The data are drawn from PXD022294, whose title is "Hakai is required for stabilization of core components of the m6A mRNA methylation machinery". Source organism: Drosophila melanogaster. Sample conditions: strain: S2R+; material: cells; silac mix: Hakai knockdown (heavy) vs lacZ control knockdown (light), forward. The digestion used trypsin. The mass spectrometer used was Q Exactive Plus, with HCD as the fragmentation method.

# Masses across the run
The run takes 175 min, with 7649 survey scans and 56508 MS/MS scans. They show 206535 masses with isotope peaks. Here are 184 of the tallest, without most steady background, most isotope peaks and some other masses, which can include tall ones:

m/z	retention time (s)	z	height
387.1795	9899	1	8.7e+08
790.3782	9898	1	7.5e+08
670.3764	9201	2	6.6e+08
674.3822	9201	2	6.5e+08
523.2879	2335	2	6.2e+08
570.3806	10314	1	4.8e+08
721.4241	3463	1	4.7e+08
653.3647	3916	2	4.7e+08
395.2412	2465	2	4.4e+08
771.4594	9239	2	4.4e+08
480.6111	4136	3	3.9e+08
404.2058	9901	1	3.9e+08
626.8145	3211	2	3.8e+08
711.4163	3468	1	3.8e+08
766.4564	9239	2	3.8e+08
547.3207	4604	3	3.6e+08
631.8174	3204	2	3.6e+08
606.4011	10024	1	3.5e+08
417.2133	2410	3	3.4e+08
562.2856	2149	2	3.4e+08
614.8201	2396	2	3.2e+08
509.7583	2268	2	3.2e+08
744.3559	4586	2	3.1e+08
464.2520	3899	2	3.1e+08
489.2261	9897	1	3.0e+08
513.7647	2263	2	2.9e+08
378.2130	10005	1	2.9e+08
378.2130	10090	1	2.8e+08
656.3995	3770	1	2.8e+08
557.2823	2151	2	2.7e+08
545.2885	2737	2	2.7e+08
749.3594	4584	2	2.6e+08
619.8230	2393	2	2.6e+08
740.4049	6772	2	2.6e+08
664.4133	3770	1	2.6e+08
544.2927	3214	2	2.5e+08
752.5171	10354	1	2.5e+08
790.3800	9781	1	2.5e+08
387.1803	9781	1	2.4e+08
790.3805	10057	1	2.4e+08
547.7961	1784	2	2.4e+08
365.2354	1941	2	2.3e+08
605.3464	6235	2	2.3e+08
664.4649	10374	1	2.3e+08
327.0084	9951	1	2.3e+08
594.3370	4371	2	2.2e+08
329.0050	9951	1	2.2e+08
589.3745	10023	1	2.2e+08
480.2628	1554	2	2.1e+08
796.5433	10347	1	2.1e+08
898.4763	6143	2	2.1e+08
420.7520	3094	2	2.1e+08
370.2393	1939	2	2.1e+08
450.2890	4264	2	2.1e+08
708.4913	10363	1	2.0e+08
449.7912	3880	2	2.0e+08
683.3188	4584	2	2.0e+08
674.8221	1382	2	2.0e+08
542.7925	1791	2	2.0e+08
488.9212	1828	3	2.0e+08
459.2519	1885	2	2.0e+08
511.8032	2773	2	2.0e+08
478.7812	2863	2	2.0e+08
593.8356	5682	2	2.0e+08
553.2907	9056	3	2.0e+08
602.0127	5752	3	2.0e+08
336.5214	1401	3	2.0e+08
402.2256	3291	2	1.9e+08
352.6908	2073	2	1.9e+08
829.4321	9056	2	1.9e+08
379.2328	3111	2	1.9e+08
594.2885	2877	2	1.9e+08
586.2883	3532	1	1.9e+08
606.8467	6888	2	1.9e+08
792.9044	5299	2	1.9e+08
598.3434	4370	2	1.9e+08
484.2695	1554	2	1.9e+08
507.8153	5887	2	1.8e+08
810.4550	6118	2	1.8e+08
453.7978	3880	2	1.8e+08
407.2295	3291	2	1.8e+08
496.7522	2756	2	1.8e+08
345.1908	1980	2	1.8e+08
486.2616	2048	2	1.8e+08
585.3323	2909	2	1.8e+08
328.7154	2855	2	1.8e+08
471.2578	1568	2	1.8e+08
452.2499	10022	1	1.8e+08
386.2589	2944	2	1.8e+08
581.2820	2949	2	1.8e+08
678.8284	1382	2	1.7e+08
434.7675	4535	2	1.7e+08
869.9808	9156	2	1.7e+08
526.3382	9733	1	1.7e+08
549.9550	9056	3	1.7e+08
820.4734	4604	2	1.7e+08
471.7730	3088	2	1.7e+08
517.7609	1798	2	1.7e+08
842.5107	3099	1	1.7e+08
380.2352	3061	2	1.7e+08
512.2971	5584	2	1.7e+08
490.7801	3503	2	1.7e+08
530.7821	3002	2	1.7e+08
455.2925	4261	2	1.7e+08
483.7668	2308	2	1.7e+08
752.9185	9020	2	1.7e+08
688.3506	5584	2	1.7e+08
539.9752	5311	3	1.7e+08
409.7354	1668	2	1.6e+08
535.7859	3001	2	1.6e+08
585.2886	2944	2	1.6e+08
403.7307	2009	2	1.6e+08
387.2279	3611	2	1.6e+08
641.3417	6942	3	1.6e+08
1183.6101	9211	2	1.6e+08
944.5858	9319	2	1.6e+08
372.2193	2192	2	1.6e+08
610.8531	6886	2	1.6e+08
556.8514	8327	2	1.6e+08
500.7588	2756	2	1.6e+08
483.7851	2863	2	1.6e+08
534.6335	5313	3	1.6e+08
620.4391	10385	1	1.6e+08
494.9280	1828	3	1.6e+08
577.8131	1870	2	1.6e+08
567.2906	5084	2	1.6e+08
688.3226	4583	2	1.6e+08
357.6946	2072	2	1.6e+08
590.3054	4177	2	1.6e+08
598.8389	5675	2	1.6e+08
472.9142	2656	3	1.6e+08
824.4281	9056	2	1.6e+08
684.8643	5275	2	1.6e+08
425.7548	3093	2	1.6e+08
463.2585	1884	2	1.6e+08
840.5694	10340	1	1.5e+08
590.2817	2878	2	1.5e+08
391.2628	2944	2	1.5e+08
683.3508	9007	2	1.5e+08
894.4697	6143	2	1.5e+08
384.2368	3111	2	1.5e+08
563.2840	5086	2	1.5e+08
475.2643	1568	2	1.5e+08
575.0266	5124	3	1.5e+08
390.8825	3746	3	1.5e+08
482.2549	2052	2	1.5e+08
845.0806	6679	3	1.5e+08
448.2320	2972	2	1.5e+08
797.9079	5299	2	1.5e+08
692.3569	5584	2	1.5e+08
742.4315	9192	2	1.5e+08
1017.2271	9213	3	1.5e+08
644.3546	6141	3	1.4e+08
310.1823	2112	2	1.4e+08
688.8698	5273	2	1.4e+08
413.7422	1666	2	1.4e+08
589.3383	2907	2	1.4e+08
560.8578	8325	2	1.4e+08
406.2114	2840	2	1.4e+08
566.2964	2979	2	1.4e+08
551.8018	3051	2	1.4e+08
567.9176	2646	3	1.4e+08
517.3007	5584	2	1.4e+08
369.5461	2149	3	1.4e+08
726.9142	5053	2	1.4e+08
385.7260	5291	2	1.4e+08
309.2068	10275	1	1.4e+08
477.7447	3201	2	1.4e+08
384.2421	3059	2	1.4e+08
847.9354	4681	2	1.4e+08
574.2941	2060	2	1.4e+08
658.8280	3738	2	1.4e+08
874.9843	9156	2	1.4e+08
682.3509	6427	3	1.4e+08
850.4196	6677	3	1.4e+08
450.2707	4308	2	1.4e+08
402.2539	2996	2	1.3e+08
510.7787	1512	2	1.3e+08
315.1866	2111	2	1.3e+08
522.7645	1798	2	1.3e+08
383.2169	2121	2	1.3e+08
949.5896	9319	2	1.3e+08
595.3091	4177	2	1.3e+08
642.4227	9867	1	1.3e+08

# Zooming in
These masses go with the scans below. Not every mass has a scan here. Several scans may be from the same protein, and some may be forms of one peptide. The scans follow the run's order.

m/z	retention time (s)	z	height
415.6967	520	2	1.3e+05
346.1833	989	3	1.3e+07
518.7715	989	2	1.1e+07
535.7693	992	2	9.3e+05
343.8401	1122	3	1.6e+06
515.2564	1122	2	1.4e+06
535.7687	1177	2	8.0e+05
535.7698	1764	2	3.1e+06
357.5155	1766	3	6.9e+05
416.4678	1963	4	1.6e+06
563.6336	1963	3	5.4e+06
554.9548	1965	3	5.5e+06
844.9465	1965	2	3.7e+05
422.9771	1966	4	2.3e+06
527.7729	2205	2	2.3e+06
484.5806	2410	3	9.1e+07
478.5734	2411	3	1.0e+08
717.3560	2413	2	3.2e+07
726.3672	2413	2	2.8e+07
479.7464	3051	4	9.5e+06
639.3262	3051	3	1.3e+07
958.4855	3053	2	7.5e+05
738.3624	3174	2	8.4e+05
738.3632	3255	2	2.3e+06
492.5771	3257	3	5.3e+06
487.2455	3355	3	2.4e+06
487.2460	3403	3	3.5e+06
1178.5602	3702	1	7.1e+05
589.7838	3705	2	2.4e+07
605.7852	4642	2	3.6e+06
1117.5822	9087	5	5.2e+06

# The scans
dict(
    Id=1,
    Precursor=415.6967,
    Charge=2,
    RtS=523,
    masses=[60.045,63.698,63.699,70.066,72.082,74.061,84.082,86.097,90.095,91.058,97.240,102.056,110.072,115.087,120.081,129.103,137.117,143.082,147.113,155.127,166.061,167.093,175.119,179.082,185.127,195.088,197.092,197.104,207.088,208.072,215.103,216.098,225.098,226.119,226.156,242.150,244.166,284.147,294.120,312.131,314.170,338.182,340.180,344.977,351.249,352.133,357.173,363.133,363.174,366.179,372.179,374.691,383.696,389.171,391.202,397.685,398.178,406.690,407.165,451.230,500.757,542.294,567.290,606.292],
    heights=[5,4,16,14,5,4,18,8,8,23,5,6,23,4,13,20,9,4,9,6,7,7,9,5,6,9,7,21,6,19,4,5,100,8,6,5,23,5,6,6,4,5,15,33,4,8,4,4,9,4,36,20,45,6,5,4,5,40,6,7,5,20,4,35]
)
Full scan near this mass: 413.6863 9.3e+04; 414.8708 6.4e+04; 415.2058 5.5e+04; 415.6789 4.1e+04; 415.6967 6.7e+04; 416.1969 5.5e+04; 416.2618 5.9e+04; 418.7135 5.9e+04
Peptide: SHSQM[+15.9949]PK
Est. probability: 0.99
Source protein: T-complex protein 1 subunit epsilon (CCT5, Q7KKI0)
Ion assignments: 147.113 [y1], 244.166 [y2], 391.202 [y3], 606.292 [y5], 372.179 [y6 2+], 225.098 [b2], 312.131 [b3], 294.120 [b5 2+], 129.103 [y1-H2O], 226.156 [y2-H2O], 542.294 [y5-CH4SO], 340.180 [y6-CH4SO 2+], 363.174 [y6-H2O 2+], 207.088 [b2-H2O], 60.045 [a1], 197.104 [a2], 383.696 [precursor-CH4SO 2+], 406.690 [precursor-H2O 2+], 216.098 [internal SQ], 363.133 [internal SQM[+15.9949]], 70.066 [imm P], 84.082 [imm K-NH3], 110.072 [imm H]

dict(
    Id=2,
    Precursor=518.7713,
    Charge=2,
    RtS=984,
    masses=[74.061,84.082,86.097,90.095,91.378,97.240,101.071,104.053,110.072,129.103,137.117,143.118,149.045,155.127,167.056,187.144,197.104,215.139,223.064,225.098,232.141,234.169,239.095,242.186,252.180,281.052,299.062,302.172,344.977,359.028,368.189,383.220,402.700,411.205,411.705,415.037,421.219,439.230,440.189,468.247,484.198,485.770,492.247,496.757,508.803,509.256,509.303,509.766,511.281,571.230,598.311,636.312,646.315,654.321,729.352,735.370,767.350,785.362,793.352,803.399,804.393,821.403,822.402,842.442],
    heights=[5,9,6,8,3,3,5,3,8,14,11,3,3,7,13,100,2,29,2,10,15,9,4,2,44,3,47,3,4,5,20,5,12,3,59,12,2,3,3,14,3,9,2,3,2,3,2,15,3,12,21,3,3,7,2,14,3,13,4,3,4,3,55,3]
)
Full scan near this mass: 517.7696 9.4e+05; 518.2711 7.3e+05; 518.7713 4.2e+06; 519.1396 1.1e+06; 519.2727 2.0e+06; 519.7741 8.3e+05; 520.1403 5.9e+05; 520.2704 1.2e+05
Peptide: TLSHSQMPK[+8.0142]
Est. probability: 0.99
Source protein: T-complex protein 1 subunit epsilon (CCT5, Q7KKI0)
Ion assignments: 155.127 [y1], 252.180 [y2], 383.220 [y3], 511.281 [y4], 598.311 [y5], 735.370 [y6], 368.189 [y6 2+], 822.402 [y7], 411.705 [y7 2+], 468.247 [y8 2+], 215.139 [b2], 302.172 [b3], 439.230 [b4], 654.321 [b6], 785.362 [b7], 137.117 [y1-H2O], 234.169 [y2-H2O], 804.393 [y7-H2O], 402.700 [y7-H2O 2+], 421.219 [b4-H2O], 636.312 [b6-H2O], 767.350 [b7-H2O], 74.061 [a1], 187.144 [a2], 509.766 [precursor-H2O 2+], 197.104 [internal SH-CO], 225.098 [internal SH], 440.189 [internal SHSQ], 484.198 [internal HSQM], 86.097 [imm L/I], 101.071 [imm Q], 104.053 [imm M], 110.072 [imm H]

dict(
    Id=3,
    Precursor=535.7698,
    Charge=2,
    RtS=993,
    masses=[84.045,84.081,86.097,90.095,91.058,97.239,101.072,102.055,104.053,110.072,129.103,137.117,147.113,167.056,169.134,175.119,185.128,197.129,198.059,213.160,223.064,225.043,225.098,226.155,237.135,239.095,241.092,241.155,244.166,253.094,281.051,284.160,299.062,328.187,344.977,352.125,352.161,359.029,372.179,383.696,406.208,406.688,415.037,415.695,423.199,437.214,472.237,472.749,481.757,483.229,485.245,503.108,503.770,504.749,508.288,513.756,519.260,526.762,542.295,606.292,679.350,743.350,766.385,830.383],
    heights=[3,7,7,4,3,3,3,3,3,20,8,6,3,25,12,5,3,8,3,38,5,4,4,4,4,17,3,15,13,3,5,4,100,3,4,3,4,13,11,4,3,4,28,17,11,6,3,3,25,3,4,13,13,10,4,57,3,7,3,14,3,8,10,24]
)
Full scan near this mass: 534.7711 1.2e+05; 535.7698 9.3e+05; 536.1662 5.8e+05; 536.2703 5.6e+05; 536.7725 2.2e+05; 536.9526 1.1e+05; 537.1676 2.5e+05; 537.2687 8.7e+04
Relative to scan 1, this peptide measures about 240.15 Da heavier. Shared peaks include that scan's y1, y2, y5 and y6 2+.
Peptide: [+26.0157]-TLSHSQM[+15.9949]PK
Est. probability: 0.75
Source protein: T-complex protein 1 subunit epsilon (CCT5, Q7KKI0), if the peptide is right
Ion assignments: 147.113 [y1], 244.166 [y2], 519.260 [y4], 606.292 [y5], 743.350 [y6], 372.179 [y6 2+], 830.383 [y7], 415.695 [y7 2+], 472.237 [y8 2+], 241.155 [b2], 328.187 [b3], 129.103 [y1-H2O], 226.155 [y2-H2O], 542.295 [y5-CH4SO], 679.350 [y6-CH4SO], 766.385 [y7-CH4SO], 383.696 [y7-CH4SO 2+], 406.688 [y7-H2O 2+], 213.160 [a2], 503.770 [precursor-CH4SO 2+], 526.762 [precursor-H2O 2+], 84.045 [imm Q-NH3], 84.081 [imm K-NH3], 86.097 [imm L/I], 101.072 [imm Q], 104.053 [imm M], 110.072 [imm H]

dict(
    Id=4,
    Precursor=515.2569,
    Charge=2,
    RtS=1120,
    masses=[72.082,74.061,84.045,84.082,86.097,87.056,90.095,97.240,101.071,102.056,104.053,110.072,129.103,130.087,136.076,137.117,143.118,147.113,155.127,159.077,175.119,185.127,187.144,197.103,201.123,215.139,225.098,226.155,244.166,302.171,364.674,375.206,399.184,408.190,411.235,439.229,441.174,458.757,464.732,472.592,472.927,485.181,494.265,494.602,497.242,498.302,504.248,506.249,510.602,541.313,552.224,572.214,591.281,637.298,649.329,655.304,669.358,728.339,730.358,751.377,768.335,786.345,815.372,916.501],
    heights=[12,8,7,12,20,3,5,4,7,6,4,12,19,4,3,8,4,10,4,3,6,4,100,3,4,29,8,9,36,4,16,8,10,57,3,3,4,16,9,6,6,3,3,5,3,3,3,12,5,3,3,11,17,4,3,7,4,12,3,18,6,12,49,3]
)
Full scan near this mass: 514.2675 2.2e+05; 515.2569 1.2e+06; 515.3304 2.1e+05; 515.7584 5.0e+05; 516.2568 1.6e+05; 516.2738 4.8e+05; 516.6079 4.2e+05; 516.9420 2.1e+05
Against scan 2, the neutral mass is about 7.03 Da lighter. Recurring here: that scan's b2, b3 and b4. Shifted by that mass, divided by the ion's charge: that scan's y4 to 504.248, y5 to 591.281, y6 to 728.339, y6 2+ to 364.674, y7 to 815.372.
Peptide: TLSHSQ[+0.9840]MPK
Est. probability: 0.99
Source protein: T-complex protein 1 subunit epsilon (CCT5, Q7KKI0)
Ion assignments: 147.113 [y1], 244.166 [y2], 375.206 [y3], 504.248 [y4], 591.281 [y5], 728.339 [y6], 364.674 [y6 2+], 815.372 [y7], 408.190 [y7 2+], 464.732 [y8 2+], 215.139 [b2], 302.171 [b3], 439.229 [b4], 655.304 [b6], 786.345 [b7], 129.103 [y1-H2O], 130.087 [y1-NH3], 226.155 [y2-H2O], 399.184 [y7-H2O 2+], 637.298 [b6-H2O], 768.335 [b7-H2O], 74.061 [a1], 187.144 [a2], 411.235 [a4], 506.249 [precursor-H2O 2+], 197.103 [internal SH-CO], 201.123 [internal LS], 225.098 [internal SH], 441.174 [internal SHSQ[+0.9840]], 485.181 [internal HSQ[+0.9840]M], 84.082 [imm K-NH3], 86.097 [imm L/I], 104.053 [imm M], 110.072 [imm H]

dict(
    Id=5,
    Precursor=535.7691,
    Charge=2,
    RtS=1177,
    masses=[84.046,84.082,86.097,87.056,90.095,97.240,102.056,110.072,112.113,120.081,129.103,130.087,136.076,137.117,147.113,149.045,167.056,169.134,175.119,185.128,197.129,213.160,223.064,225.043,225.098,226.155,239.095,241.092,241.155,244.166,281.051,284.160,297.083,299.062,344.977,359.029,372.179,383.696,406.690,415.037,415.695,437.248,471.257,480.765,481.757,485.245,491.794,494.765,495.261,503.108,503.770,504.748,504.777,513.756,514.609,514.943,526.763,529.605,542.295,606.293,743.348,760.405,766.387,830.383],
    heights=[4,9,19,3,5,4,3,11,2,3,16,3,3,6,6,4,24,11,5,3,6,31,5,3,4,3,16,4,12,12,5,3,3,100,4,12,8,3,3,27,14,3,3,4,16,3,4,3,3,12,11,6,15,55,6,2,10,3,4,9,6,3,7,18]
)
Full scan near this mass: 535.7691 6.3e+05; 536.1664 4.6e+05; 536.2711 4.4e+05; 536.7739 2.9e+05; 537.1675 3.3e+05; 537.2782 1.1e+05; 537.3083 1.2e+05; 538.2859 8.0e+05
Peptide: [+26.0157]-TLSHSQM[+15.9949]PK
Est. probability: 0.50
Source protein: T-complex protein 1 subunit epsilon (CCT5, Q7KKI0), if the peptide is right
Ion assignments: 147.113 [y1], 244.166 [y2], 606.293 [y5], 743.348 [y6], 372.179 [y6 2+], 830.383 [y7], 415.695 [y7 2+], 241.155 [b2], 129.103 [y1-H2O], 130.087 [y1-NH3], 226.155 [y2-H2O], 542.295 [y5-CH4SO], 766.387 [y7-CH4SO], 383.696 [y7-CH4SO 2+], 406.690 [y7-H2O 2+], 213.160 [a2], 503.770 [precursor-CH4SO 2+], 526.763 [precursor-H2O 2+], 84.046 [imm Q-NH3], 84.082 [imm K-NH3], 86.097 [imm L/I], 110.072 [imm H]

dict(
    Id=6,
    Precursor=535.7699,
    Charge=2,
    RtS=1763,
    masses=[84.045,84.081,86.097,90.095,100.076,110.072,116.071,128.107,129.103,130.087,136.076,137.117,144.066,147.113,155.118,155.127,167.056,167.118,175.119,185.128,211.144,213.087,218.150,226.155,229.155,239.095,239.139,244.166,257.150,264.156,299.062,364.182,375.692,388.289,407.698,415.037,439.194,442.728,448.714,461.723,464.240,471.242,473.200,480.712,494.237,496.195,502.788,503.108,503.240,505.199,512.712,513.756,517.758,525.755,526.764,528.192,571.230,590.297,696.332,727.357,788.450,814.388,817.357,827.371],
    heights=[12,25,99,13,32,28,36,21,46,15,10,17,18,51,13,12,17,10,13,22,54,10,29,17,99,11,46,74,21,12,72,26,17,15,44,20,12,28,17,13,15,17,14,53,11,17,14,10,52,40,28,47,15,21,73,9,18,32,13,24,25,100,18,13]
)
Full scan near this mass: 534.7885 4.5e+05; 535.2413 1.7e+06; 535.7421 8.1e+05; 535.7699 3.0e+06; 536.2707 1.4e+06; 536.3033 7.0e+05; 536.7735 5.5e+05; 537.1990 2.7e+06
Against scan 4, this peptide measures about 41.03 Da heavier. The peaks in common include that scan's y1 and y2. Shifted by that mass: scan 4's b6 to 696.332, b7 to 827.371.
Peptide: [+42.0106]-TLSHSQMPK
Est. probability: 0.85
Source protein: T-complex protein 1 subunit epsilon (CCT5, Q7KKI0)
Ion assignments: 147.113 [y1], 244.166 [y2], 590.297 [y5], 727.357 [y6], 364.182 [y6 2+], 814.388 [y7], 407.698 [y7 2+], 464.240 [y8 2+], 144.066 [b1], 257.150 [b2], 696.332 [b6], 827.371 [b7], 129.103 [y1-H2O], 130.087 [y1-NH3], 226.155 [y2-H2O], 239.139 [b2-H2O], 116.071 [a1], 229.155 [a2], 526.764 [precursor-H2O 2+], 84.045 [imm Q-NH3], 84.081 [imm K-NH3], 86.097 [imm L/I], 110.072 [imm H]

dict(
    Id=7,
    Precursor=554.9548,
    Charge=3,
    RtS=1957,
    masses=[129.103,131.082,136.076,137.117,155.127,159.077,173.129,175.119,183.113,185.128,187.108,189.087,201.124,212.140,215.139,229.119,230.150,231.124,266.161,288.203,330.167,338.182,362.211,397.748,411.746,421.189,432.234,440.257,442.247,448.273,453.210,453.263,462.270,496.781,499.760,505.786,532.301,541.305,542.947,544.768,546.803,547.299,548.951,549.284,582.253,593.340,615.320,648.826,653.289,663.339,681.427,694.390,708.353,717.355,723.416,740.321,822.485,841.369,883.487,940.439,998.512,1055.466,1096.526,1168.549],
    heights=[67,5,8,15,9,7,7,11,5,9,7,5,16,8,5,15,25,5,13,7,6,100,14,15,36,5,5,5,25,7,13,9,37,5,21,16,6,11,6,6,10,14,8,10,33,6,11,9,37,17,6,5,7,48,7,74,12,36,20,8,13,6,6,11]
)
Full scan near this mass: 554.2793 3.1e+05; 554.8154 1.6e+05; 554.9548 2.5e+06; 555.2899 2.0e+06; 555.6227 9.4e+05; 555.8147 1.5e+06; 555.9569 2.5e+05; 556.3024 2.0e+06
Peptide: TKHKLDVTSAEDYR
Est. probability: 0.98
Source protein: T-complex protein 1 subunit epsilon (CCT5, Q7KKI0)
Ion assignments: 175.119 [y1], 338.182 [y2], 453.210 [y3], 582.253 [y4], 653.289 [y5], 740.321 [y6], 841.369 [y7], 421.189 [y7 2+], 940.439 [y8], 1055.466 [y9], 1168.549 [y10], 648.826 [y11 2+], 717.355 [y12 2+], 230.150 [b2], 723.416 [b6], 362.211 [b6 2+], 822.485 [b7], 411.746 [b7 2+], 462.270 [b8 2+], 505.786 [b9 2+], 541.305 [b10 2+], 663.339 [b12 2+], 708.353 [y12-H2O 2+], 212.140 [b2-H2O], 453.263 [b8-H2O 2+], 496.781 [b9-H2O 2+], 532.301 [b10-H2O 2+], 548.951 [precursor-H2O 3+], 131.082 [internal SA-CO], 159.077 [internal SA], 173.129 [internal VT-CO], 183.113 [internal VT-H2O], 189.087 [internal TS], 201.124 [internal VT], 229.119 [internal LD], 266.161 [internal KH], 136.076 [imm Y], 549.284 [precursor-H2O 3+ isotope]

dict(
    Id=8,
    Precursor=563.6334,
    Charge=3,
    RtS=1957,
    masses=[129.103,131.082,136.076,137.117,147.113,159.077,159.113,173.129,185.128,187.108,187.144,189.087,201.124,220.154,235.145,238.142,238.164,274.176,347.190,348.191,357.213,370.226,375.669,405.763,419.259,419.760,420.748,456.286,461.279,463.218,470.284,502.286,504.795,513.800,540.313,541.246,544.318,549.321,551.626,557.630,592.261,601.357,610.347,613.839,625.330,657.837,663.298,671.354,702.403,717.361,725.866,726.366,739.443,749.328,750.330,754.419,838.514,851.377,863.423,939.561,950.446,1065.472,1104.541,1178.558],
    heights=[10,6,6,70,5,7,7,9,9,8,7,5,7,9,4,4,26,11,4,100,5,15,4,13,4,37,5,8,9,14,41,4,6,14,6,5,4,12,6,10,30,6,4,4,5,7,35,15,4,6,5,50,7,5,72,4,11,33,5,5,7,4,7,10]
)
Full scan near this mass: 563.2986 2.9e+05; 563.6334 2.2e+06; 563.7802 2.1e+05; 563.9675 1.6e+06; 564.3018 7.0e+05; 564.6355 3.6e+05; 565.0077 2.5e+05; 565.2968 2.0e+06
Peptide: TK[+8.0142]HK[+8.0142]LDVTSAEDYR[+10.0083]
Est. probability: 0.98
Source protein: T-complex protein 1 subunit epsilon (CCT5, Q7KKI0)
Ion assignments: 185.128 [y1], 348.191 [y2], 463.218 [y3], 592.261 [y4], 663.298 [y5], 750.330 [y6], 375.669 [y6 2+], 851.377 [y7], 950.446 [y8], 1065.472 [y9], 1178.558 [y10], 657.837 [y11 2+], 726.366 [y12 2+], 238.164 [b2], 739.443 [b6], 370.226 [b6 2+], 838.514 [b7], 419.760 [b7 2+], 939.561 [b8], 470.284 [b8 2+], 513.800 [b9 2+], 549.321 [b10 2+], 613.839 [b11 2+], 671.354 [b12 2+], 717.361 [y12-H2O 2+], 220.154 [b2-H2O], 357.213 [b3-H2O], 461.279 [b8-H2O 2+], 504.795 [b9-H2O 2+], 540.313 [b10-H2O 2+], 557.630 [precursor-H2O 3+], 131.082 [internal SA-CO], 159.077 [internal SA], 173.129 [internal VT-CO], 189.087 [internal TS], 201.124 [internal VT], 274.176 [internal K[+8.0142]H], 502.286 [internal HK[+8.0142]LD], 136.076 [imm Y]

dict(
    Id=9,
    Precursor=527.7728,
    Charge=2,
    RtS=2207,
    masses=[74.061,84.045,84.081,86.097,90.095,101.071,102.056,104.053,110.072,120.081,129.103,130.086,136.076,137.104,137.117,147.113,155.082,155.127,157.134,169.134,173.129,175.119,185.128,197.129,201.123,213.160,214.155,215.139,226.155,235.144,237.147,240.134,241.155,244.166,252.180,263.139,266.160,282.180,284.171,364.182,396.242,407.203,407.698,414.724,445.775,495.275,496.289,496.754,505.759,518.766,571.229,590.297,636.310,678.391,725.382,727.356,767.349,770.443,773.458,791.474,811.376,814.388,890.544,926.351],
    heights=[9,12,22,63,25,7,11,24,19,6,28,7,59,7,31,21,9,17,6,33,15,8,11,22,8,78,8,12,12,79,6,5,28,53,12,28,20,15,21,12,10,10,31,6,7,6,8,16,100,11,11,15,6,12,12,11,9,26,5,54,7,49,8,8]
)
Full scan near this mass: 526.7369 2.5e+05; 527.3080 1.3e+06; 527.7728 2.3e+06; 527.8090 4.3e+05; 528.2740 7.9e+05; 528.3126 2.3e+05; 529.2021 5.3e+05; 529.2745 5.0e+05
Against scan 6, this peptide measures about 15.99 Da lighter. Shared peaks include scan 6's y1, y2, y5, y6, y6 2+, y7 and y7 2+. Shifted by that mass: that scan's b2 to 241.155, b7 to 811.376.
Peptide: [+26.0157]-TLSHSQMPK
Est. probability: 0.65
Source protein: T-complex protein 1 subunit epsilon (CCT5, Q7KKI0), if the peptide is right
Ion assignments: 147.113 [y1], 244.166 [y2], 590.297 [y5], 727.356 [y6], 364.182 [y6 2+], 814.388 [y7], 407.698 [y7 2+], 241.155 [b2], 811.376 [b7], 129.103 [y1-H2O], 130.086 [y1-NH3], 226.155 [y2-H2O], 213.160 [a2], 518.766 [precursor-H2O 2+], 74.061 [imm T], 84.045 [imm Q-NH3], 84.081 [imm K-NH3], 86.097 [imm L/I], 101.071 [imm Q], 104.053 [imm M], 110.072 [imm H]

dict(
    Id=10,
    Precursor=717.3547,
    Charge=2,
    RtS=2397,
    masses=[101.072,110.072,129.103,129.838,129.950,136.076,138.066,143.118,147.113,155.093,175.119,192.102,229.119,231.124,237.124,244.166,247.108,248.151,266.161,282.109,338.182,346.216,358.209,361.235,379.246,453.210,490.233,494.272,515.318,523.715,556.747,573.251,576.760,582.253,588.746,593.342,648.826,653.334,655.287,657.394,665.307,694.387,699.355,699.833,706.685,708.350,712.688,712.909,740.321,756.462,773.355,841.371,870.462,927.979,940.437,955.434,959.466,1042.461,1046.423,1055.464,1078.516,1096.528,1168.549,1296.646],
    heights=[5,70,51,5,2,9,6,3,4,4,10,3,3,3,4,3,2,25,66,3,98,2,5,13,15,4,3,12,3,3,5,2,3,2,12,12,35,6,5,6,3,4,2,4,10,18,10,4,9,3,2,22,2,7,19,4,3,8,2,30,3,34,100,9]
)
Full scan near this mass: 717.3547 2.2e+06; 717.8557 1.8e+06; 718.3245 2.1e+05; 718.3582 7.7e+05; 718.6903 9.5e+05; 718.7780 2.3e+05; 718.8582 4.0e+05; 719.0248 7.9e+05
Compared with scan 7, the neutral mass is about 229.15 Da lighter. Recurring here: scan 7's y3, y4, y6, y7, y8, y9, y10 and y11 2+. Shifted by that mass: scan 7's b6 to 494.272 (b4 here), b7 to 593.342 (b5 here).
Peptide: HKLDVTSAEDYR
Est. probability: 0.99
Source protein: T-complex protein 1 subunit epsilon (CCT5, Q7KKI0)
Ion assignments: 175.119 [y1], 338.182 [y2], 453.210 [y3], 582.253 [y4], 740.321 [y6], 841.371 [y7], 940.437 [y8], 1055.464 [y9], 1168.549 [y10], 1296.646 [y11], 648.826 [y11 2+], 266.161 [b2], 379.246 [b3], 494.272 [b4], 593.342 [b5], 694.387 [b6], 1096.528 [b10], 248.151 [b2-H2O], 361.235 [b3-H2O], 1078.516 [b10-H2O], 708.350 [precursor-H2O 2+], 229.119 [internal LD], 110.072 [imm H], 136.076 [imm Y]

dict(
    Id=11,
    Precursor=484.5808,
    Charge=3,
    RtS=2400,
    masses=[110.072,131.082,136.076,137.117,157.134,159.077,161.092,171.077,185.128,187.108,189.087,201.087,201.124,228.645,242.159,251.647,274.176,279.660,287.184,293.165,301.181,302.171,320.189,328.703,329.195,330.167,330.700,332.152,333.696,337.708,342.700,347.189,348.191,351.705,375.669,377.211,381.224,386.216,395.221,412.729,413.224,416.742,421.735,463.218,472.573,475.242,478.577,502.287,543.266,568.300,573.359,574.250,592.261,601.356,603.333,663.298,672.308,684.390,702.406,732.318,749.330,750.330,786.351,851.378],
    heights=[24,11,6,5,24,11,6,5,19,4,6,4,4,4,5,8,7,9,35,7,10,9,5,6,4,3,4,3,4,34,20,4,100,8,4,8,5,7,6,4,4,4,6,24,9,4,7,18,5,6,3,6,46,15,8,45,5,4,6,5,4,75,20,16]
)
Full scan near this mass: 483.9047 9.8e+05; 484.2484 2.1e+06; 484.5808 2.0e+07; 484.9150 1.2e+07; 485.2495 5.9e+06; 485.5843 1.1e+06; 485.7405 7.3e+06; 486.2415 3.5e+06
Compared with scan 8, this peptide measures about 237.16 Da lighter. Recurring here: scan 8's y1, y2, y3, y4, y5, y6, y6 2+ and y7. Moved by the same mass, divided by the ion's charge: that scan's b6 to 502.287 (b4 here), b6 2+ to 251.647 (b4 2+ here), b7 to 601.356 (b5 here), b7 2+ to 301.181 (b5 2+ here), b8 to 702.406 (b6 here).
Peptide: HK[+8.0142]LDVTSAEDYR[+10.0083]
Est. probability: 0.99
Source protein: T-complex protein 1 subunit epsilon (CCT5, Q7KKI0)
Ion assignments: 185.128 [y1], 348.191 [y2], 463.218 [y3], 592.261 [y4], 663.298 [y5], 332.152 [y5 2+], 750.330 [y6], 375.669 [y6 2+], 851.378 [y7], 274.176 [b2], 502.287 [b4], 251.647 [b4 2+], 601.356 [b5], 301.181 [b5 2+], 702.406 [b6], 351.705 [b6 2+], 395.221 [b7 2+], 574.250 [y4-H2O], 732.318 [y6-H2O], 684.390 [b6-H2O], 342.700 [b6-H2O 2+], 386.216 [b7-H2O 2+], 421.735 [b8-H2O 2+], 573.359 [a5], 478.577 [precursor-H2O 3+], 131.082 [internal SA-CO], 159.077 [internal SA], 161.092 [internal TS-CO], 171.077 [internal TS-H2O], 189.087 [internal TS], 201.087 [internal AE], 201.124 [internal VT], 110.072 [imm H], 136.076 [imm Y]

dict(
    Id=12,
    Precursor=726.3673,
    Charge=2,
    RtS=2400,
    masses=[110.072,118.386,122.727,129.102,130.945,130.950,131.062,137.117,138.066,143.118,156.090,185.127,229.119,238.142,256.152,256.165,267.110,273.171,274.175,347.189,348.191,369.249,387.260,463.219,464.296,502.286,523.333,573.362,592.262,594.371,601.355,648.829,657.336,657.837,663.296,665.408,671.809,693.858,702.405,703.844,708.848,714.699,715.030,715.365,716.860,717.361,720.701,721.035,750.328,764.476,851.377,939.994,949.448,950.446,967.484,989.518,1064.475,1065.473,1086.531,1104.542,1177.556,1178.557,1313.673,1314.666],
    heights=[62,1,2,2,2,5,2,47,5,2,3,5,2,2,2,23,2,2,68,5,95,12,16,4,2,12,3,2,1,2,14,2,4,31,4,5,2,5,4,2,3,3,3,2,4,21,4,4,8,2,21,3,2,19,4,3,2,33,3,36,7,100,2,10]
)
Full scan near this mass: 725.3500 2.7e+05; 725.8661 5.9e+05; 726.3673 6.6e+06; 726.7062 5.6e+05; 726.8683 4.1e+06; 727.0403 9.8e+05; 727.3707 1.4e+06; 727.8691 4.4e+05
The same neutral mass as scan 11, at another charge and at about the same time. The peaks in common include scan 11's b6, y1, y2, y3, y4, y5, y6 and y7.
Peptide: HK[+8.0142]LDVTSAEDYR[+10.0083]
Est. probability: 0.99
Source protein: T-complex protein 1 subunit epsilon (CCT5, Q7KKI0)
Ion assignments: 185.127 [y1], 348.191 [y2], 463.219 [y3], 592.262 [y4], 663.296 [y5], 750.328 [y6], 851.377 [y7], 950.446 [y8], 1065.473 [y9], 1178.557 [y10], 1314.666 [y11], 657.837 [y11 2+], 274.175 [b2], 387.260 [b3], 502.286 [b4], 601.355 [b5], 702.405 [b6], 989.518 [b9], 1104.542 [b10], 648.829 [y11-H2O 2+], 256.165 [b2-H2O], 369.249 [b3-H2O], 1086.531 [b10-H2O], 573.362 [a5], 717.361 [precursor-H2O 2+], 229.119 [internal LD], 464.296 [internal K[+8.0142]LDV], 110.072 [imm H]

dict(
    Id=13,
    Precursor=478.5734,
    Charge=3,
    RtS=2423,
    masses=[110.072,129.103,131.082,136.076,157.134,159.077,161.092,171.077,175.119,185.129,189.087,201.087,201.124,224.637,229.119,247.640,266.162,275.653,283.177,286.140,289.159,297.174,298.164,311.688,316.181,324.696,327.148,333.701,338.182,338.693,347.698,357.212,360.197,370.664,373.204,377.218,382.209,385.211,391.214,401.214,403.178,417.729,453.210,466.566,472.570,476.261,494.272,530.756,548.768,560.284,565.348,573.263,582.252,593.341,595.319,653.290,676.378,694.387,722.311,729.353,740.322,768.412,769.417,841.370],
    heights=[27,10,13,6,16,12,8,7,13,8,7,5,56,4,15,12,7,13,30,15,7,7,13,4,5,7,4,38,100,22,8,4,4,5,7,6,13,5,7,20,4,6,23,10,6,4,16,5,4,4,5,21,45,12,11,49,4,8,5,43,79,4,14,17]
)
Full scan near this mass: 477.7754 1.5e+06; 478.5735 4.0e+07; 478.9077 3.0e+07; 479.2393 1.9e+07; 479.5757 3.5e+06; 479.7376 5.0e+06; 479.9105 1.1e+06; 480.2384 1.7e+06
The same neutral mass as scan 10, in a different charge state and at about the same time. Shared peaks include scan 10's b5, b6, y1, y2, y3, y4, y6 and y7.
Peptide: HKLDVTSAEDYR
Est. probability: 0.99
Source protein: T-complex protein 1 subunit epsilon (CCT5, Q7KKI0)
Ion assignments: 175.119 [y1], 338.182 [y2], 453.210 [y3], 582.252 [y4], 653.290 [y5], 327.148 [y5 2+], 740.322 [y6], 370.664 [y6 2+], 841.370 [y7], 266.162 [b2], 494.272 [b4], 247.640 [b4 2+], 593.341 [b5], 297.174 [b5 2+], 694.387 [b6], 347.698 [b6 2+], 391.214 [b7 2+], 548.768 [b10 2+], 722.311 [y6-H2O], 476.261 [b4-H2O], 676.378 [b6-H2O], 338.693 [b6-H2O 2+], 382.209 [b7-H2O 2+], 417.729 [b8-H2O 2+], 565.348 [a5], 472.570 [precursor-H2O 3+], 131.082 [internal SA-CO], 159.077 [internal SA], 161.092 [internal TS-CO], 171.077 [internal TS-H2O], 189.087 [internal TS], 201.087 [internal AE], 201.124 [internal VT], 357.212 [internal KLD], 110.072 [imm H], 136.076 [imm Y]
Probably mixed in: DIGVGDPER (2+, m/z 479.24): 229.119 [b2], 286.140 [b3], 385.211 [b4], 401.214 [y3], 573.263 [y5], 729.353 [y7]

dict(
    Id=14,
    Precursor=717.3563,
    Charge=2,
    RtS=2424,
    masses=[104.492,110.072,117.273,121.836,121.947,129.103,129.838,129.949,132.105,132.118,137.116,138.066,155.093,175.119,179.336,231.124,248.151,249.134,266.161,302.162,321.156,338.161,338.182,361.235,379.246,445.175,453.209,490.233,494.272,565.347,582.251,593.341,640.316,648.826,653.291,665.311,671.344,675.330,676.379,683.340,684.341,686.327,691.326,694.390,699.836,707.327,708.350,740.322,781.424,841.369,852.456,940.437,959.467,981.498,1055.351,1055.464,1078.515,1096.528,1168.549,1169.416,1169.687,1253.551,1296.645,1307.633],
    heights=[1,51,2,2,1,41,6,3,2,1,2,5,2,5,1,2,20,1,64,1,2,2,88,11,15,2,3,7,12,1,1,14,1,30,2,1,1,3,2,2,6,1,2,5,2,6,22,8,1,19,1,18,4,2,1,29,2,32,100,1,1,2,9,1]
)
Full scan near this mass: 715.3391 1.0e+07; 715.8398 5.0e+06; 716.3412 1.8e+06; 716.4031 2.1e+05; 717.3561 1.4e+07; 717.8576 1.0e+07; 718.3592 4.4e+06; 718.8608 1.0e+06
The same neutral mass as scan 13, in a different charge state and at about the same time. Recurring here: scan 13's b6, y1, y2, y3, y4, y5, y6 and y7.
Peptide: HKLDVTSAEDYR
Est. probability: 0.99
Source protein: T-complex protein 1 subunit epsilon (CCT5, Q7KKI0)
Ion assignments: 175.119 [y1], 338.182 [y2], 453.209 [y3], 582.251 [y4], 653.291 [y5], 740.322 [y6], 841.369 [y7], 940.437 [y8], 1055.464 [y9], 1168.549 [y10], 1296.645 [y11], 648.826 [y11 2+], 266.161 [b2], 379.246 [b3], 494.272 [b4], 593.341 [b5], 694.390 [b6], 781.424 [b7], 852.456 [b8], 981.498 [b9], 1096.528 [b10], 321.156 [y2-NH3], 640.316 [y11-NH3 2+], 248.151 [b2-H2O], 249.134 [b2-NH3], 361.235 [b3-H2O], 676.379 [b6-H2O], 1078.515 [b10-H2O], 565.347 [a5], 708.350 [precursor-H2O 2+], 110.072 [imm H]

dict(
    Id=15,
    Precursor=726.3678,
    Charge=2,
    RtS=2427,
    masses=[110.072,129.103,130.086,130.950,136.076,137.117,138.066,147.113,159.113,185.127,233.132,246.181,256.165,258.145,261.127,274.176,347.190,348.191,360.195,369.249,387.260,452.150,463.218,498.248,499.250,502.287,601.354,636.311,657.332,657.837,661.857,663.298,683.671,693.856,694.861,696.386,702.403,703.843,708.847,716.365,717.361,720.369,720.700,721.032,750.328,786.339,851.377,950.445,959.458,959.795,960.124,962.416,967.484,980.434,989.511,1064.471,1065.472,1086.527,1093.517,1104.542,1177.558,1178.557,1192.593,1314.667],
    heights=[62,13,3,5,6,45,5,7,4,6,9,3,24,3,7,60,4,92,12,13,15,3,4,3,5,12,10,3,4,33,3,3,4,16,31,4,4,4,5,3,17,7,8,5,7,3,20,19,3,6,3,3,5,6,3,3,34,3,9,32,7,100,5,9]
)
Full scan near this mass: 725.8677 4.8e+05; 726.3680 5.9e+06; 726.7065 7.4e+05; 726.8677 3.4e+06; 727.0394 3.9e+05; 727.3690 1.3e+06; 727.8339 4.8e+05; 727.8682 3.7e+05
Same neutral mass as scan 11, in a different charge state and at about the same time. Recurring here: scan 11's b5, b6, y1, y2, y3, y5, y6 and y7.
Peptide: HK[+8.0142]LDVTSAEDYR[+10.0083]
Est. probability: 0.99
Source protein: T-complex protein 1 subunit epsilon (CCT5, Q7KKI0)
Ion assignments: 185.127 [y1], 348.191 [y2], 463.218 [y3], 663.298 [y5], 750.328 [y6], 851.377 [y7], 950.445 [y8], 1065.472 [y9], 1178.557 [y10], 1314.667 [y11], 657.837 [y11 2+], 274.176 [b2], 387.260 [b3], 502.287 [b4], 601.354 [b5], 702.403 [b6], 989.511 [b9], 1104.542 [b10], 256.165 [b2-H2O], 369.249 [b3-H2O], 1086.527 [b10-H2O], 246.181 [a2], 717.361 [precursor-H2O 2+], 110.072 [imm H], 136.076 [imm Y]

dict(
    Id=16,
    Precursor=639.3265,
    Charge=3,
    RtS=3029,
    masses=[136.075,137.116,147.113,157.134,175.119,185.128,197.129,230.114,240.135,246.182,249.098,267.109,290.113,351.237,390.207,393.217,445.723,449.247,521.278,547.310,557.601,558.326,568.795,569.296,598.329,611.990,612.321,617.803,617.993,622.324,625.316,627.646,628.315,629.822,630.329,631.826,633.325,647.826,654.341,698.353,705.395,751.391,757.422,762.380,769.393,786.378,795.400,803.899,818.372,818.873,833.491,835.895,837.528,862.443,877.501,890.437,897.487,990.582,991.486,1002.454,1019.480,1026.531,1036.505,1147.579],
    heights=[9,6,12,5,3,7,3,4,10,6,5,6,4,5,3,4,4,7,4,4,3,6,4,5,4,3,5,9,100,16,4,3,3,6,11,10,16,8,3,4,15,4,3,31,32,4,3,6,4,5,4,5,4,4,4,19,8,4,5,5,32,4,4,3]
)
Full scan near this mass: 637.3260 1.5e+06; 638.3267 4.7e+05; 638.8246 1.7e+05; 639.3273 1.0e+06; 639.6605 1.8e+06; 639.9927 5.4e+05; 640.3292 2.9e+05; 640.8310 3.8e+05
Peptide: ALREYEQEKFTQM[+15.9949]VK
Est. probability: 0.99
Source protein: T-complex protein 1 subunit epsilon (CCT5, Q7KKI0)
Ion assignments: 147.113 [y1], 246.182 [y2], 393.217 [y3], 521.278 [y4], 622.324 [y5], 769.393 [y6], 897.487 [y7], 449.247 [y7 2+], 1026.531 [y8], 185.128 [b2], 762.380 [b6], 890.437 [b7], 445.723 [b7 2+], 1019.480 [b8], 1147.579 [b9], 647.826 [b10 2+], 698.353 [b11 2+], 835.895 [b13 2+], 558.326 [y5-CH4SO], 705.395 [y6-CH4SO], 833.491 [y7-CH4SO], 568.795 [y9-H2O 2+], 1002.454 [b8-NH3], 157.134 [a2], 862.443 [a7], 991.486 [a8], 617.993 [precursor-CH4SO 3+], 230.114 [internal TQ], 136.075 [imm Y]

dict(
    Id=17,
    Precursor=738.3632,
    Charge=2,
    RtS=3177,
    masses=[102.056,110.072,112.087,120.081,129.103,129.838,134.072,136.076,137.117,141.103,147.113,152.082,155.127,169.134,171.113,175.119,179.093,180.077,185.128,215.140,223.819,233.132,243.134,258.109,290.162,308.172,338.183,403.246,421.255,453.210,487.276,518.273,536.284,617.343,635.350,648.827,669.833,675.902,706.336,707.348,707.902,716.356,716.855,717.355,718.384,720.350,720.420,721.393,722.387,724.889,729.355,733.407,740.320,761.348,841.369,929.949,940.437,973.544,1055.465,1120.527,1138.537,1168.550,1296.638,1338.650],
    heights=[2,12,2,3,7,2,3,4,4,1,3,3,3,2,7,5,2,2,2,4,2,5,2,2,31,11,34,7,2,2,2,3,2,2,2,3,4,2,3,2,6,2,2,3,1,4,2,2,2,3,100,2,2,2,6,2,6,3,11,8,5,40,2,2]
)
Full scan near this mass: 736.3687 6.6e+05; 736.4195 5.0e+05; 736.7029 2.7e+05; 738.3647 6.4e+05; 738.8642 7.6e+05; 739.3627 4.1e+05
Relative to scan 13, this peptide measures about 42.01 Da heavier. Shared peaks include scan 13's y1, y2, y3, y6 and y7. Moved by the same mass: that scan's b2 to 308.172, b4 to 536.284, b5 to 635.350.
Peptide: [+42.0106]-HKLDVTSAEDYR
Est. probability: 0.80
Source protein: T-complex protein 1 subunit epsilon (CCT5, Q7KKI0), if the peptide is right
Ion assignments: 175.119 [y1], 338.183 [y2], 453.210 [y3], 740.320 [y6], 841.369 [y7], 940.437 [y8], 1055.465 [y9], 1168.550 [y10], 1296.638 [y11], 648.827 [y11 2+], 180.077 [b1], 308.172 [b2], 421.255 [b3], 536.284 [b4], 635.350 [b5], 1138.537 [b10], 290.162 [b2-H2O], 403.246 [b3-H2O], 518.273 [b4-H2O], 617.343 [b5-H2O], 718.384 [b6-H2O], 1120.527 [b10-H2O], 152.082 [a1], 729.355 [precursor-H2O 2+], 102.056 [imm E], 110.072 [imm H], 112.087 [imm R-NH3], 136.076 [imm Y]

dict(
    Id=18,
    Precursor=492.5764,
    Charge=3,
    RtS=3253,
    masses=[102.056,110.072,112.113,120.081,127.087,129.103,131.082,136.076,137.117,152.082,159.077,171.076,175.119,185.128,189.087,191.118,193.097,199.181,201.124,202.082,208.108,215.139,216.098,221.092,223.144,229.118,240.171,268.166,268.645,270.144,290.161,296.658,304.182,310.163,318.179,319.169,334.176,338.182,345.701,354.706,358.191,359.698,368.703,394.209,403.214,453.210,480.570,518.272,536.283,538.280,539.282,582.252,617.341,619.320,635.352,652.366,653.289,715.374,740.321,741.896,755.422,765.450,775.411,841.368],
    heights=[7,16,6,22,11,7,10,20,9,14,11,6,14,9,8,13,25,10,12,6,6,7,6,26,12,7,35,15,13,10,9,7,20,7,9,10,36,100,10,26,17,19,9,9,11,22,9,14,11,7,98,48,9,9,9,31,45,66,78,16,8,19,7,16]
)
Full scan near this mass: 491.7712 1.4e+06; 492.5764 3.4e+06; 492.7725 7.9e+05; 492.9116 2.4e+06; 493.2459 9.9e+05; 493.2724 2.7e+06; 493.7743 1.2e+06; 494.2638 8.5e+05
Relative to scan 13, this peptide measures about 42.01 Da heavier. Recurring here: that scan's y1, y2, y3, y4, y5, y6 and y7. Moved by the same mass, divided by the ion's charge: that scan's b4 to 536.283, b4 2+ to 268.645, b5 to 635.352, b5 2+ to 318.179, b6 2+ to 368.703.
Peptide: [+42.0106]-HKLDVTSAEDYR
Est. probability: 0.85
Source protein: T-complex protein 1 subunit epsilon (CCT5, Q7KKI0)
Ion assignments: 175.119 [y1], 338.182 [y2], 453.210 [y3], 582.252 [y4], 653.289 [y5], 740.321 [y6], 841.368 [y7], 536.283 [b4], 268.645 [b4 2+], 635.352 [b5], 318.179 [b5 2+], 368.703 [b6 2+], 290.161 [b2-H2O], 518.272 [b4-H2O], 617.341 [b5-H2O], 359.698 [b6-H2O 2+], 403.214 [b7-H2O 2+], 152.082 [a1], 131.082 [internal SA-CO], 159.077 [internal SA], 171.076 [internal TS-H2O], 189.087 [internal TS], 201.124 [internal VT], 229.118 [internal LD], 102.056 [imm E], 110.072 [imm H], 136.076 [imm Y]

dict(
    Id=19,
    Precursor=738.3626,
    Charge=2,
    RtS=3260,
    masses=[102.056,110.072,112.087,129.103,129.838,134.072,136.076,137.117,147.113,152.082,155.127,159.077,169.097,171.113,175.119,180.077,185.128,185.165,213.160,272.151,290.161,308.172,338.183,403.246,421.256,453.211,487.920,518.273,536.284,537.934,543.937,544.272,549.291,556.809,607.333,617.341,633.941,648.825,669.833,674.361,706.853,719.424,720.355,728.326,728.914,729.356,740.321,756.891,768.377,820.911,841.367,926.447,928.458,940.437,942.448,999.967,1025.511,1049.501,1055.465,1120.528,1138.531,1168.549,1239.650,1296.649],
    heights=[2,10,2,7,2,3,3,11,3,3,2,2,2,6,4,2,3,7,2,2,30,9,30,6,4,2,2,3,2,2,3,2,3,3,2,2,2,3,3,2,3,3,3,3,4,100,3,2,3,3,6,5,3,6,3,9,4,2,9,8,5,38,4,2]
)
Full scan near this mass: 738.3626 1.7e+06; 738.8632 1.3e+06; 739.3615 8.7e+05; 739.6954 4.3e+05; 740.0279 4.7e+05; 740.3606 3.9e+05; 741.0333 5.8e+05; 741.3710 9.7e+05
Same neutral mass as scan 18, at another charge and at about the same time. Shared peaks include that scan's b4, y1, y2, y3, y6 and y7.
Peptide: [+42.0106]-HKLDVTSAEDYR
Est. probability: 0.85
Source protein: T-complex protein 1 subunit epsilon (CCT5, Q7KKI0)
Ion assignments: 175.119 [y1], 338.183 [y2], 453.211 [y3], 740.321 [y6], 841.367 [y7], 940.437 [y8], 1055.465 [y9], 1168.549 [y10], 1296.649 [y11], 648.825 [y11 2+], 180.077 [b1], 308.172 [b2], 421.256 [b3], 536.284 [b4], 1138.531 [b10], 290.161 [b2-H2O], 403.246 [b3-H2O], 518.273 [b4-H2O], 617.341 [b5-H2O], 1120.528 [b10-H2O], 152.082 [a1], 729.356 [precursor-H2O 2+], 159.077 [internal SA], 102.056 [imm E], 110.072 [imm H], 112.087 [imm R-NH3], 136.076 [imm Y]

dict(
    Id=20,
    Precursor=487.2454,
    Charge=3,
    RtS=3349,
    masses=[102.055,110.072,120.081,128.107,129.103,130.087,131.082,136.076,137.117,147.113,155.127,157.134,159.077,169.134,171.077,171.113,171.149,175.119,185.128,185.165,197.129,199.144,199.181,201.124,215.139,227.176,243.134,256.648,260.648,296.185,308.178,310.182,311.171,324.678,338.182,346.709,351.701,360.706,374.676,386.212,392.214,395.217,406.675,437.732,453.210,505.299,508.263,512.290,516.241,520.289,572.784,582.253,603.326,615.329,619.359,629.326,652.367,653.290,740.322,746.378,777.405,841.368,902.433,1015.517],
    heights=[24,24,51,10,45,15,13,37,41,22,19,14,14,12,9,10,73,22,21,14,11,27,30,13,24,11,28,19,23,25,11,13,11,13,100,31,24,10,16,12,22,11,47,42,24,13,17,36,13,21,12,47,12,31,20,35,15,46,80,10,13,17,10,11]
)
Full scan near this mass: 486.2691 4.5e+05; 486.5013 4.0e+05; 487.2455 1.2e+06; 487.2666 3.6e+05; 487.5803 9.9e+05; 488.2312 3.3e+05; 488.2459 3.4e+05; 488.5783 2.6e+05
Compared with scan 13, this peptide measures about 26.02 Da heavier. Shared peaks include that scan's y1, y2, y3, y4, y5, y6 and y7. Shifted by that mass, divided by the ion's charge: scan 13's b4 to 520.289, b4 2+ to 260.648, b5 to 619.359, b5 2+ to 310.182, b6 2+ to 360.706.
Peptide: [+26.0157]-HKLDVTSAEDYR
Est. probability: 0.75
Source protein: T-complex protein 1 subunit epsilon (CCT5, Q7KKI0), if the peptide is right
Ion assignments: 175.119 [y1], 338.182 [y2], 453.210 [y3], 582.253 [y4], 653.290 [y5], 740.322 [y6], 841.368 [y7], 520.289 [b4], 260.648 [b4 2+], 619.359 [b5], 310.182 [b5 2+], 360.706 [b6 2+], 351.701 [b6-H2O 2+], 395.217 [b7-H2O 2+], 102.055 [imm E], 110.072 [imm H], 136.076 [imm Y]

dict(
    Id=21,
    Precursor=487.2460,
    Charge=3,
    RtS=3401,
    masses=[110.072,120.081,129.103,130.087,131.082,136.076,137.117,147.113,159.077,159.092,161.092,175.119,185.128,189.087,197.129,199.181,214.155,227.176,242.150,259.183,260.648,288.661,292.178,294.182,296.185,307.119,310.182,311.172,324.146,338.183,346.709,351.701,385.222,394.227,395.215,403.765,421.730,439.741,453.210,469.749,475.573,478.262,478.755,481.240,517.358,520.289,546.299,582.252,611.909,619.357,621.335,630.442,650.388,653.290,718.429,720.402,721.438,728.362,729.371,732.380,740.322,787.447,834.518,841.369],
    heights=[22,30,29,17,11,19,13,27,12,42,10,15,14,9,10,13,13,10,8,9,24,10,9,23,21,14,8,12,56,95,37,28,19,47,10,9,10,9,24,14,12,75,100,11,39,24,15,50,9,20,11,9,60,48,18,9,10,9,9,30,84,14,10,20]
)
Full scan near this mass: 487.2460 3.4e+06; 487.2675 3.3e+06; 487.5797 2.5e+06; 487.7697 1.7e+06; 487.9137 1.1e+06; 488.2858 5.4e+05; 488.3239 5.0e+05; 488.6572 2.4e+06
Relative to scan 13, this peptide measures about 26.02 Da heavier. The peaks in common include that scan's y1, y2, y3, y4, y5, y6 and y7. Moved by the same mass, divided by the ion's charge: that scan's b2 to 292.178, b4 to 520.289, b4 2+ to 260.648, b5 to 619.357, b5 2+ to 310.182.
Peptide: [+26.0157]-HKLDVTSAEDYR
Est. probability: 0.80
Source protein: T-complex protein 1 subunit epsilon (CCT5, Q7KKI0), if the peptide is right
Ion assignments: 175.119 [y1], 338.183 [y2], 453.210 [y3], 582.252 [y4], 653.290 [y5], 740.322 [y6], 841.369 [y7], 292.178 [b2], 520.289 [b4], 260.648 [b4 2+], 619.357 [b5], 310.182 [b5 2+], 720.402 [b6], 439.741 [b8 2+], 351.701 [b6-H2O 2+], 395.215 [b7-H2O 2+], 481.240 [precursor-H2O 3+], 110.072 [imm H], 136.076 [imm Y]

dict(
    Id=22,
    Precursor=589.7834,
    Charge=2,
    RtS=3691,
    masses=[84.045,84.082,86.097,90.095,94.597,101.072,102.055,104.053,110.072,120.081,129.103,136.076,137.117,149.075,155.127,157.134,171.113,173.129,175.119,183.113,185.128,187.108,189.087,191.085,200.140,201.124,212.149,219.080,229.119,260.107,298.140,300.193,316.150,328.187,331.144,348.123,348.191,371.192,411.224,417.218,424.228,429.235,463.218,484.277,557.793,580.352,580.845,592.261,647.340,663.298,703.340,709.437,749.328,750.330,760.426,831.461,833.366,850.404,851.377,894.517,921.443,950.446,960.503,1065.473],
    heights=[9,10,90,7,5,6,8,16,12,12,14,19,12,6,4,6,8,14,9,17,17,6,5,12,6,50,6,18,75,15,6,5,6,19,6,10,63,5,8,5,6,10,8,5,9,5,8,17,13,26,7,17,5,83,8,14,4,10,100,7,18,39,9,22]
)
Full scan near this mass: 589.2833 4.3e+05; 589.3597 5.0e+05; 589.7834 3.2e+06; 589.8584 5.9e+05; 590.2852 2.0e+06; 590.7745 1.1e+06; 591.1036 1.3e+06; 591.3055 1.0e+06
Relative to scan 12, this peptide measures about 273.17 Da lighter. Recurring here: that scan's y2, y3, y4, y5, y6, y7, y8 and y9. Shifted by that mass: that scan's b4 to 229.119 (b2 here), b5 to 328.187 (b3 here), b6 to 429.235 (b4 here).
Peptide: LDVTSAEDYR[+10.0083]
Est. probability: 0.99
Source protein: T-complex protein 1 subunit epsilon (CCT5, Q7KKI0)
Ion assignments: 185.128 [y1], 348.191 [y2], 463.218 [y3], 592.261 [y4], 663.298 [y5], 750.330 [y6], 851.377 [y7], 950.446 [y8], 1065.473 [y9], 229.119 [b2], 328.187 [b3], 429.235 [b4], 833.366 [y7-H2O], 411.224 [b4-H2O], 201.124 [a2], 300.193 [a3], 189.087 [internal TS], 298.140 [internal DVT-H2O], 316.150 [internal DVT], 84.045 [imm E-H2O], 86.097 [imm L/I], 102.055 [imm E], 136.076 [imm Y]

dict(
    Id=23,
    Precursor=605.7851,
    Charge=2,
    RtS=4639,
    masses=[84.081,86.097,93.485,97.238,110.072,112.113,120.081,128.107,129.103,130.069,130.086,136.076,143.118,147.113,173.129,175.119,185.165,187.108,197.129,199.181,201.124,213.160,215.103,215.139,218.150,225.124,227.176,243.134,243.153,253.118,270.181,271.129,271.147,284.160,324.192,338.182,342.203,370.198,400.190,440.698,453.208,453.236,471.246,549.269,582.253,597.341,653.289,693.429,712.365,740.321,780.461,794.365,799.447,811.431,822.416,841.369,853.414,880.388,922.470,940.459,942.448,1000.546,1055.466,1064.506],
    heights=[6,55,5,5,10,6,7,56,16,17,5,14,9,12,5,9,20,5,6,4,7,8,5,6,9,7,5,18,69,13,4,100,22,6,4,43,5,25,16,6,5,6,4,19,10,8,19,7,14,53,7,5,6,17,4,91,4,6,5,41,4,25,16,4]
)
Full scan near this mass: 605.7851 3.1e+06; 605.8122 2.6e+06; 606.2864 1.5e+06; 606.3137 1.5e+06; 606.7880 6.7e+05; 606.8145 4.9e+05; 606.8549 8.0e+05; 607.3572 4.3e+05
Against scan 18, this peptide measures about 265.15 Da lighter. The peaks in common include that scan's y1, y2, y3, y4, y5, y6 and y7. Shifted by that mass: that scan's b4 to 271.129 (b2 here), b5 to 370.198 (b3 here).
Peptide: [+42.0106]-LDVTSAEDYR
Est. probability: 0.85
Source protein: T-complex protein 1 subunit epsilon (CCT5, Q7KKI0)
Ion assignments: 175.119 [y1], 338.182 [y2], 453.208 [y3], 582.253 [y4], 653.289 [y5], 740.321 [y6], 841.369 [y7], 1055.466 [y9], 271.129 [b2], 370.198 [b3], 471.246 [b4], 253.118 [b2-H2O], 453.236 [b4-H2O], 128.107 [a1], 243.134 [a2], 342.203 [a3], 173.129 [internal VT-CO], 187.108 [internal DV-CO], 201.124 [internal VT], 215.103 [internal DV], 86.097 [imm L/I], 136.076 [imm Y]

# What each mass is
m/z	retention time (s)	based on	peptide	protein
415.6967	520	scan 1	SHSQM[+15.9949]PK	CCT5
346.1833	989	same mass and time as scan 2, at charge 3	TLSHSQMPK[+8.0142]	CCT5
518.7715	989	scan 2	TLSHSQMPK[+8.0142]	CCT5
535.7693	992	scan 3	[+26.0157]-TLSHSQM[+15.9949]PK (uncertain)	CCT5, if the peptide is right
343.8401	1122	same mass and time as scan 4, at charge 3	TLSHSQ[+0.9840]MPK	CCT5
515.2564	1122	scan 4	TLSHSQ[+0.9840]MPK	CCT5
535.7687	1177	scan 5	[+26.0157]-TLSHSQM[+15.9949]PK (only a guess)	CCT5, if the peptide is right
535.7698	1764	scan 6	[+42.0106]-TLSHSQMPK	CCT5
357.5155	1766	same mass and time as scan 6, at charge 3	[+42.0106]-TLSHSQMPK	CCT5
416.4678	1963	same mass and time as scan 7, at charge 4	TKHKLDVTSAEDYR	CCT5
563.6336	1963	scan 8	TK[+8.0142]HK[+8.0142]LDVTSAEDYR[+10.0083]	CCT5
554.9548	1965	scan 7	TKHKLDVTSAEDYR	CCT5
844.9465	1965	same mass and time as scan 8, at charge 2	TK[+8.0142]HK[+8.0142]LDVTSAEDYR[+10.0083]	CCT5
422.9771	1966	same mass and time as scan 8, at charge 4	TK[+8.0142]HK[+8.0142]LDVTSAEDYR[+10.0083]	CCT5
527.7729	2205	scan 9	[+26.0157]-TLSHSQMPK (uncertain)	CCT5, if the peptide is right
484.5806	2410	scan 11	HK[+8.0142]LDVTSAEDYR[+10.0083]	CCT5
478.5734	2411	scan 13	HKLDVTSAEDYR	CCT5
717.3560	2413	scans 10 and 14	HKLDVTSAEDYR	CCT5
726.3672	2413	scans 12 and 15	HK[+8.0142]LDVTSAEDYR[+10.0083]	CCT5
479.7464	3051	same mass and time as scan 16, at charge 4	ALREYEQEKFTQM[+15.9949]VK	CCT5
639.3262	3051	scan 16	ALREYEQEKFTQM[+15.9949]VK	CCT5
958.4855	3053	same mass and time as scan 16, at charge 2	ALREYEQEKFTQM[+15.9949]VK	CCT5
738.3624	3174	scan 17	[+42.0106]-HKLDVTSAEDYR (uncertain)	CCT5, if the peptide is right
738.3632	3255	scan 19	[+42.0106]-HKLDVTSAEDYR	CCT5
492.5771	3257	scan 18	[+42.0106]-HKLDVTSAEDYR	CCT5
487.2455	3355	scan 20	[+26.0157]-HKLDVTSAEDYR (uncertain)	CCT5, if the peptide is right
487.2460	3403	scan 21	[+26.0157]-HKLDVTSAEDYR (uncertain)	CCT5, if the peptide is right
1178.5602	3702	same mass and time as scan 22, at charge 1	LDVTSAEDYR[+10.0083]	CCT5
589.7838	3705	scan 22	LDVTSAEDYR[+10.0083]	CCT5
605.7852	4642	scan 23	[+42.0106]-LDVTSAEDYR	CCT5
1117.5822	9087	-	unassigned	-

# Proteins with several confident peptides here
- Scans 1, 2, 4, 6, 7, 8, 10, 11, 12, 13, 14, 15, 16, 18, 19, 22 and 23: 6 peptides of T-complex protein 1 subunit epsilon (CCT5, Q7KKI0). These scans cover residues 234-242 and 263-291 of its 542 residues. Scans 3, 5, 9, 17, 20 and 21 may belong here too.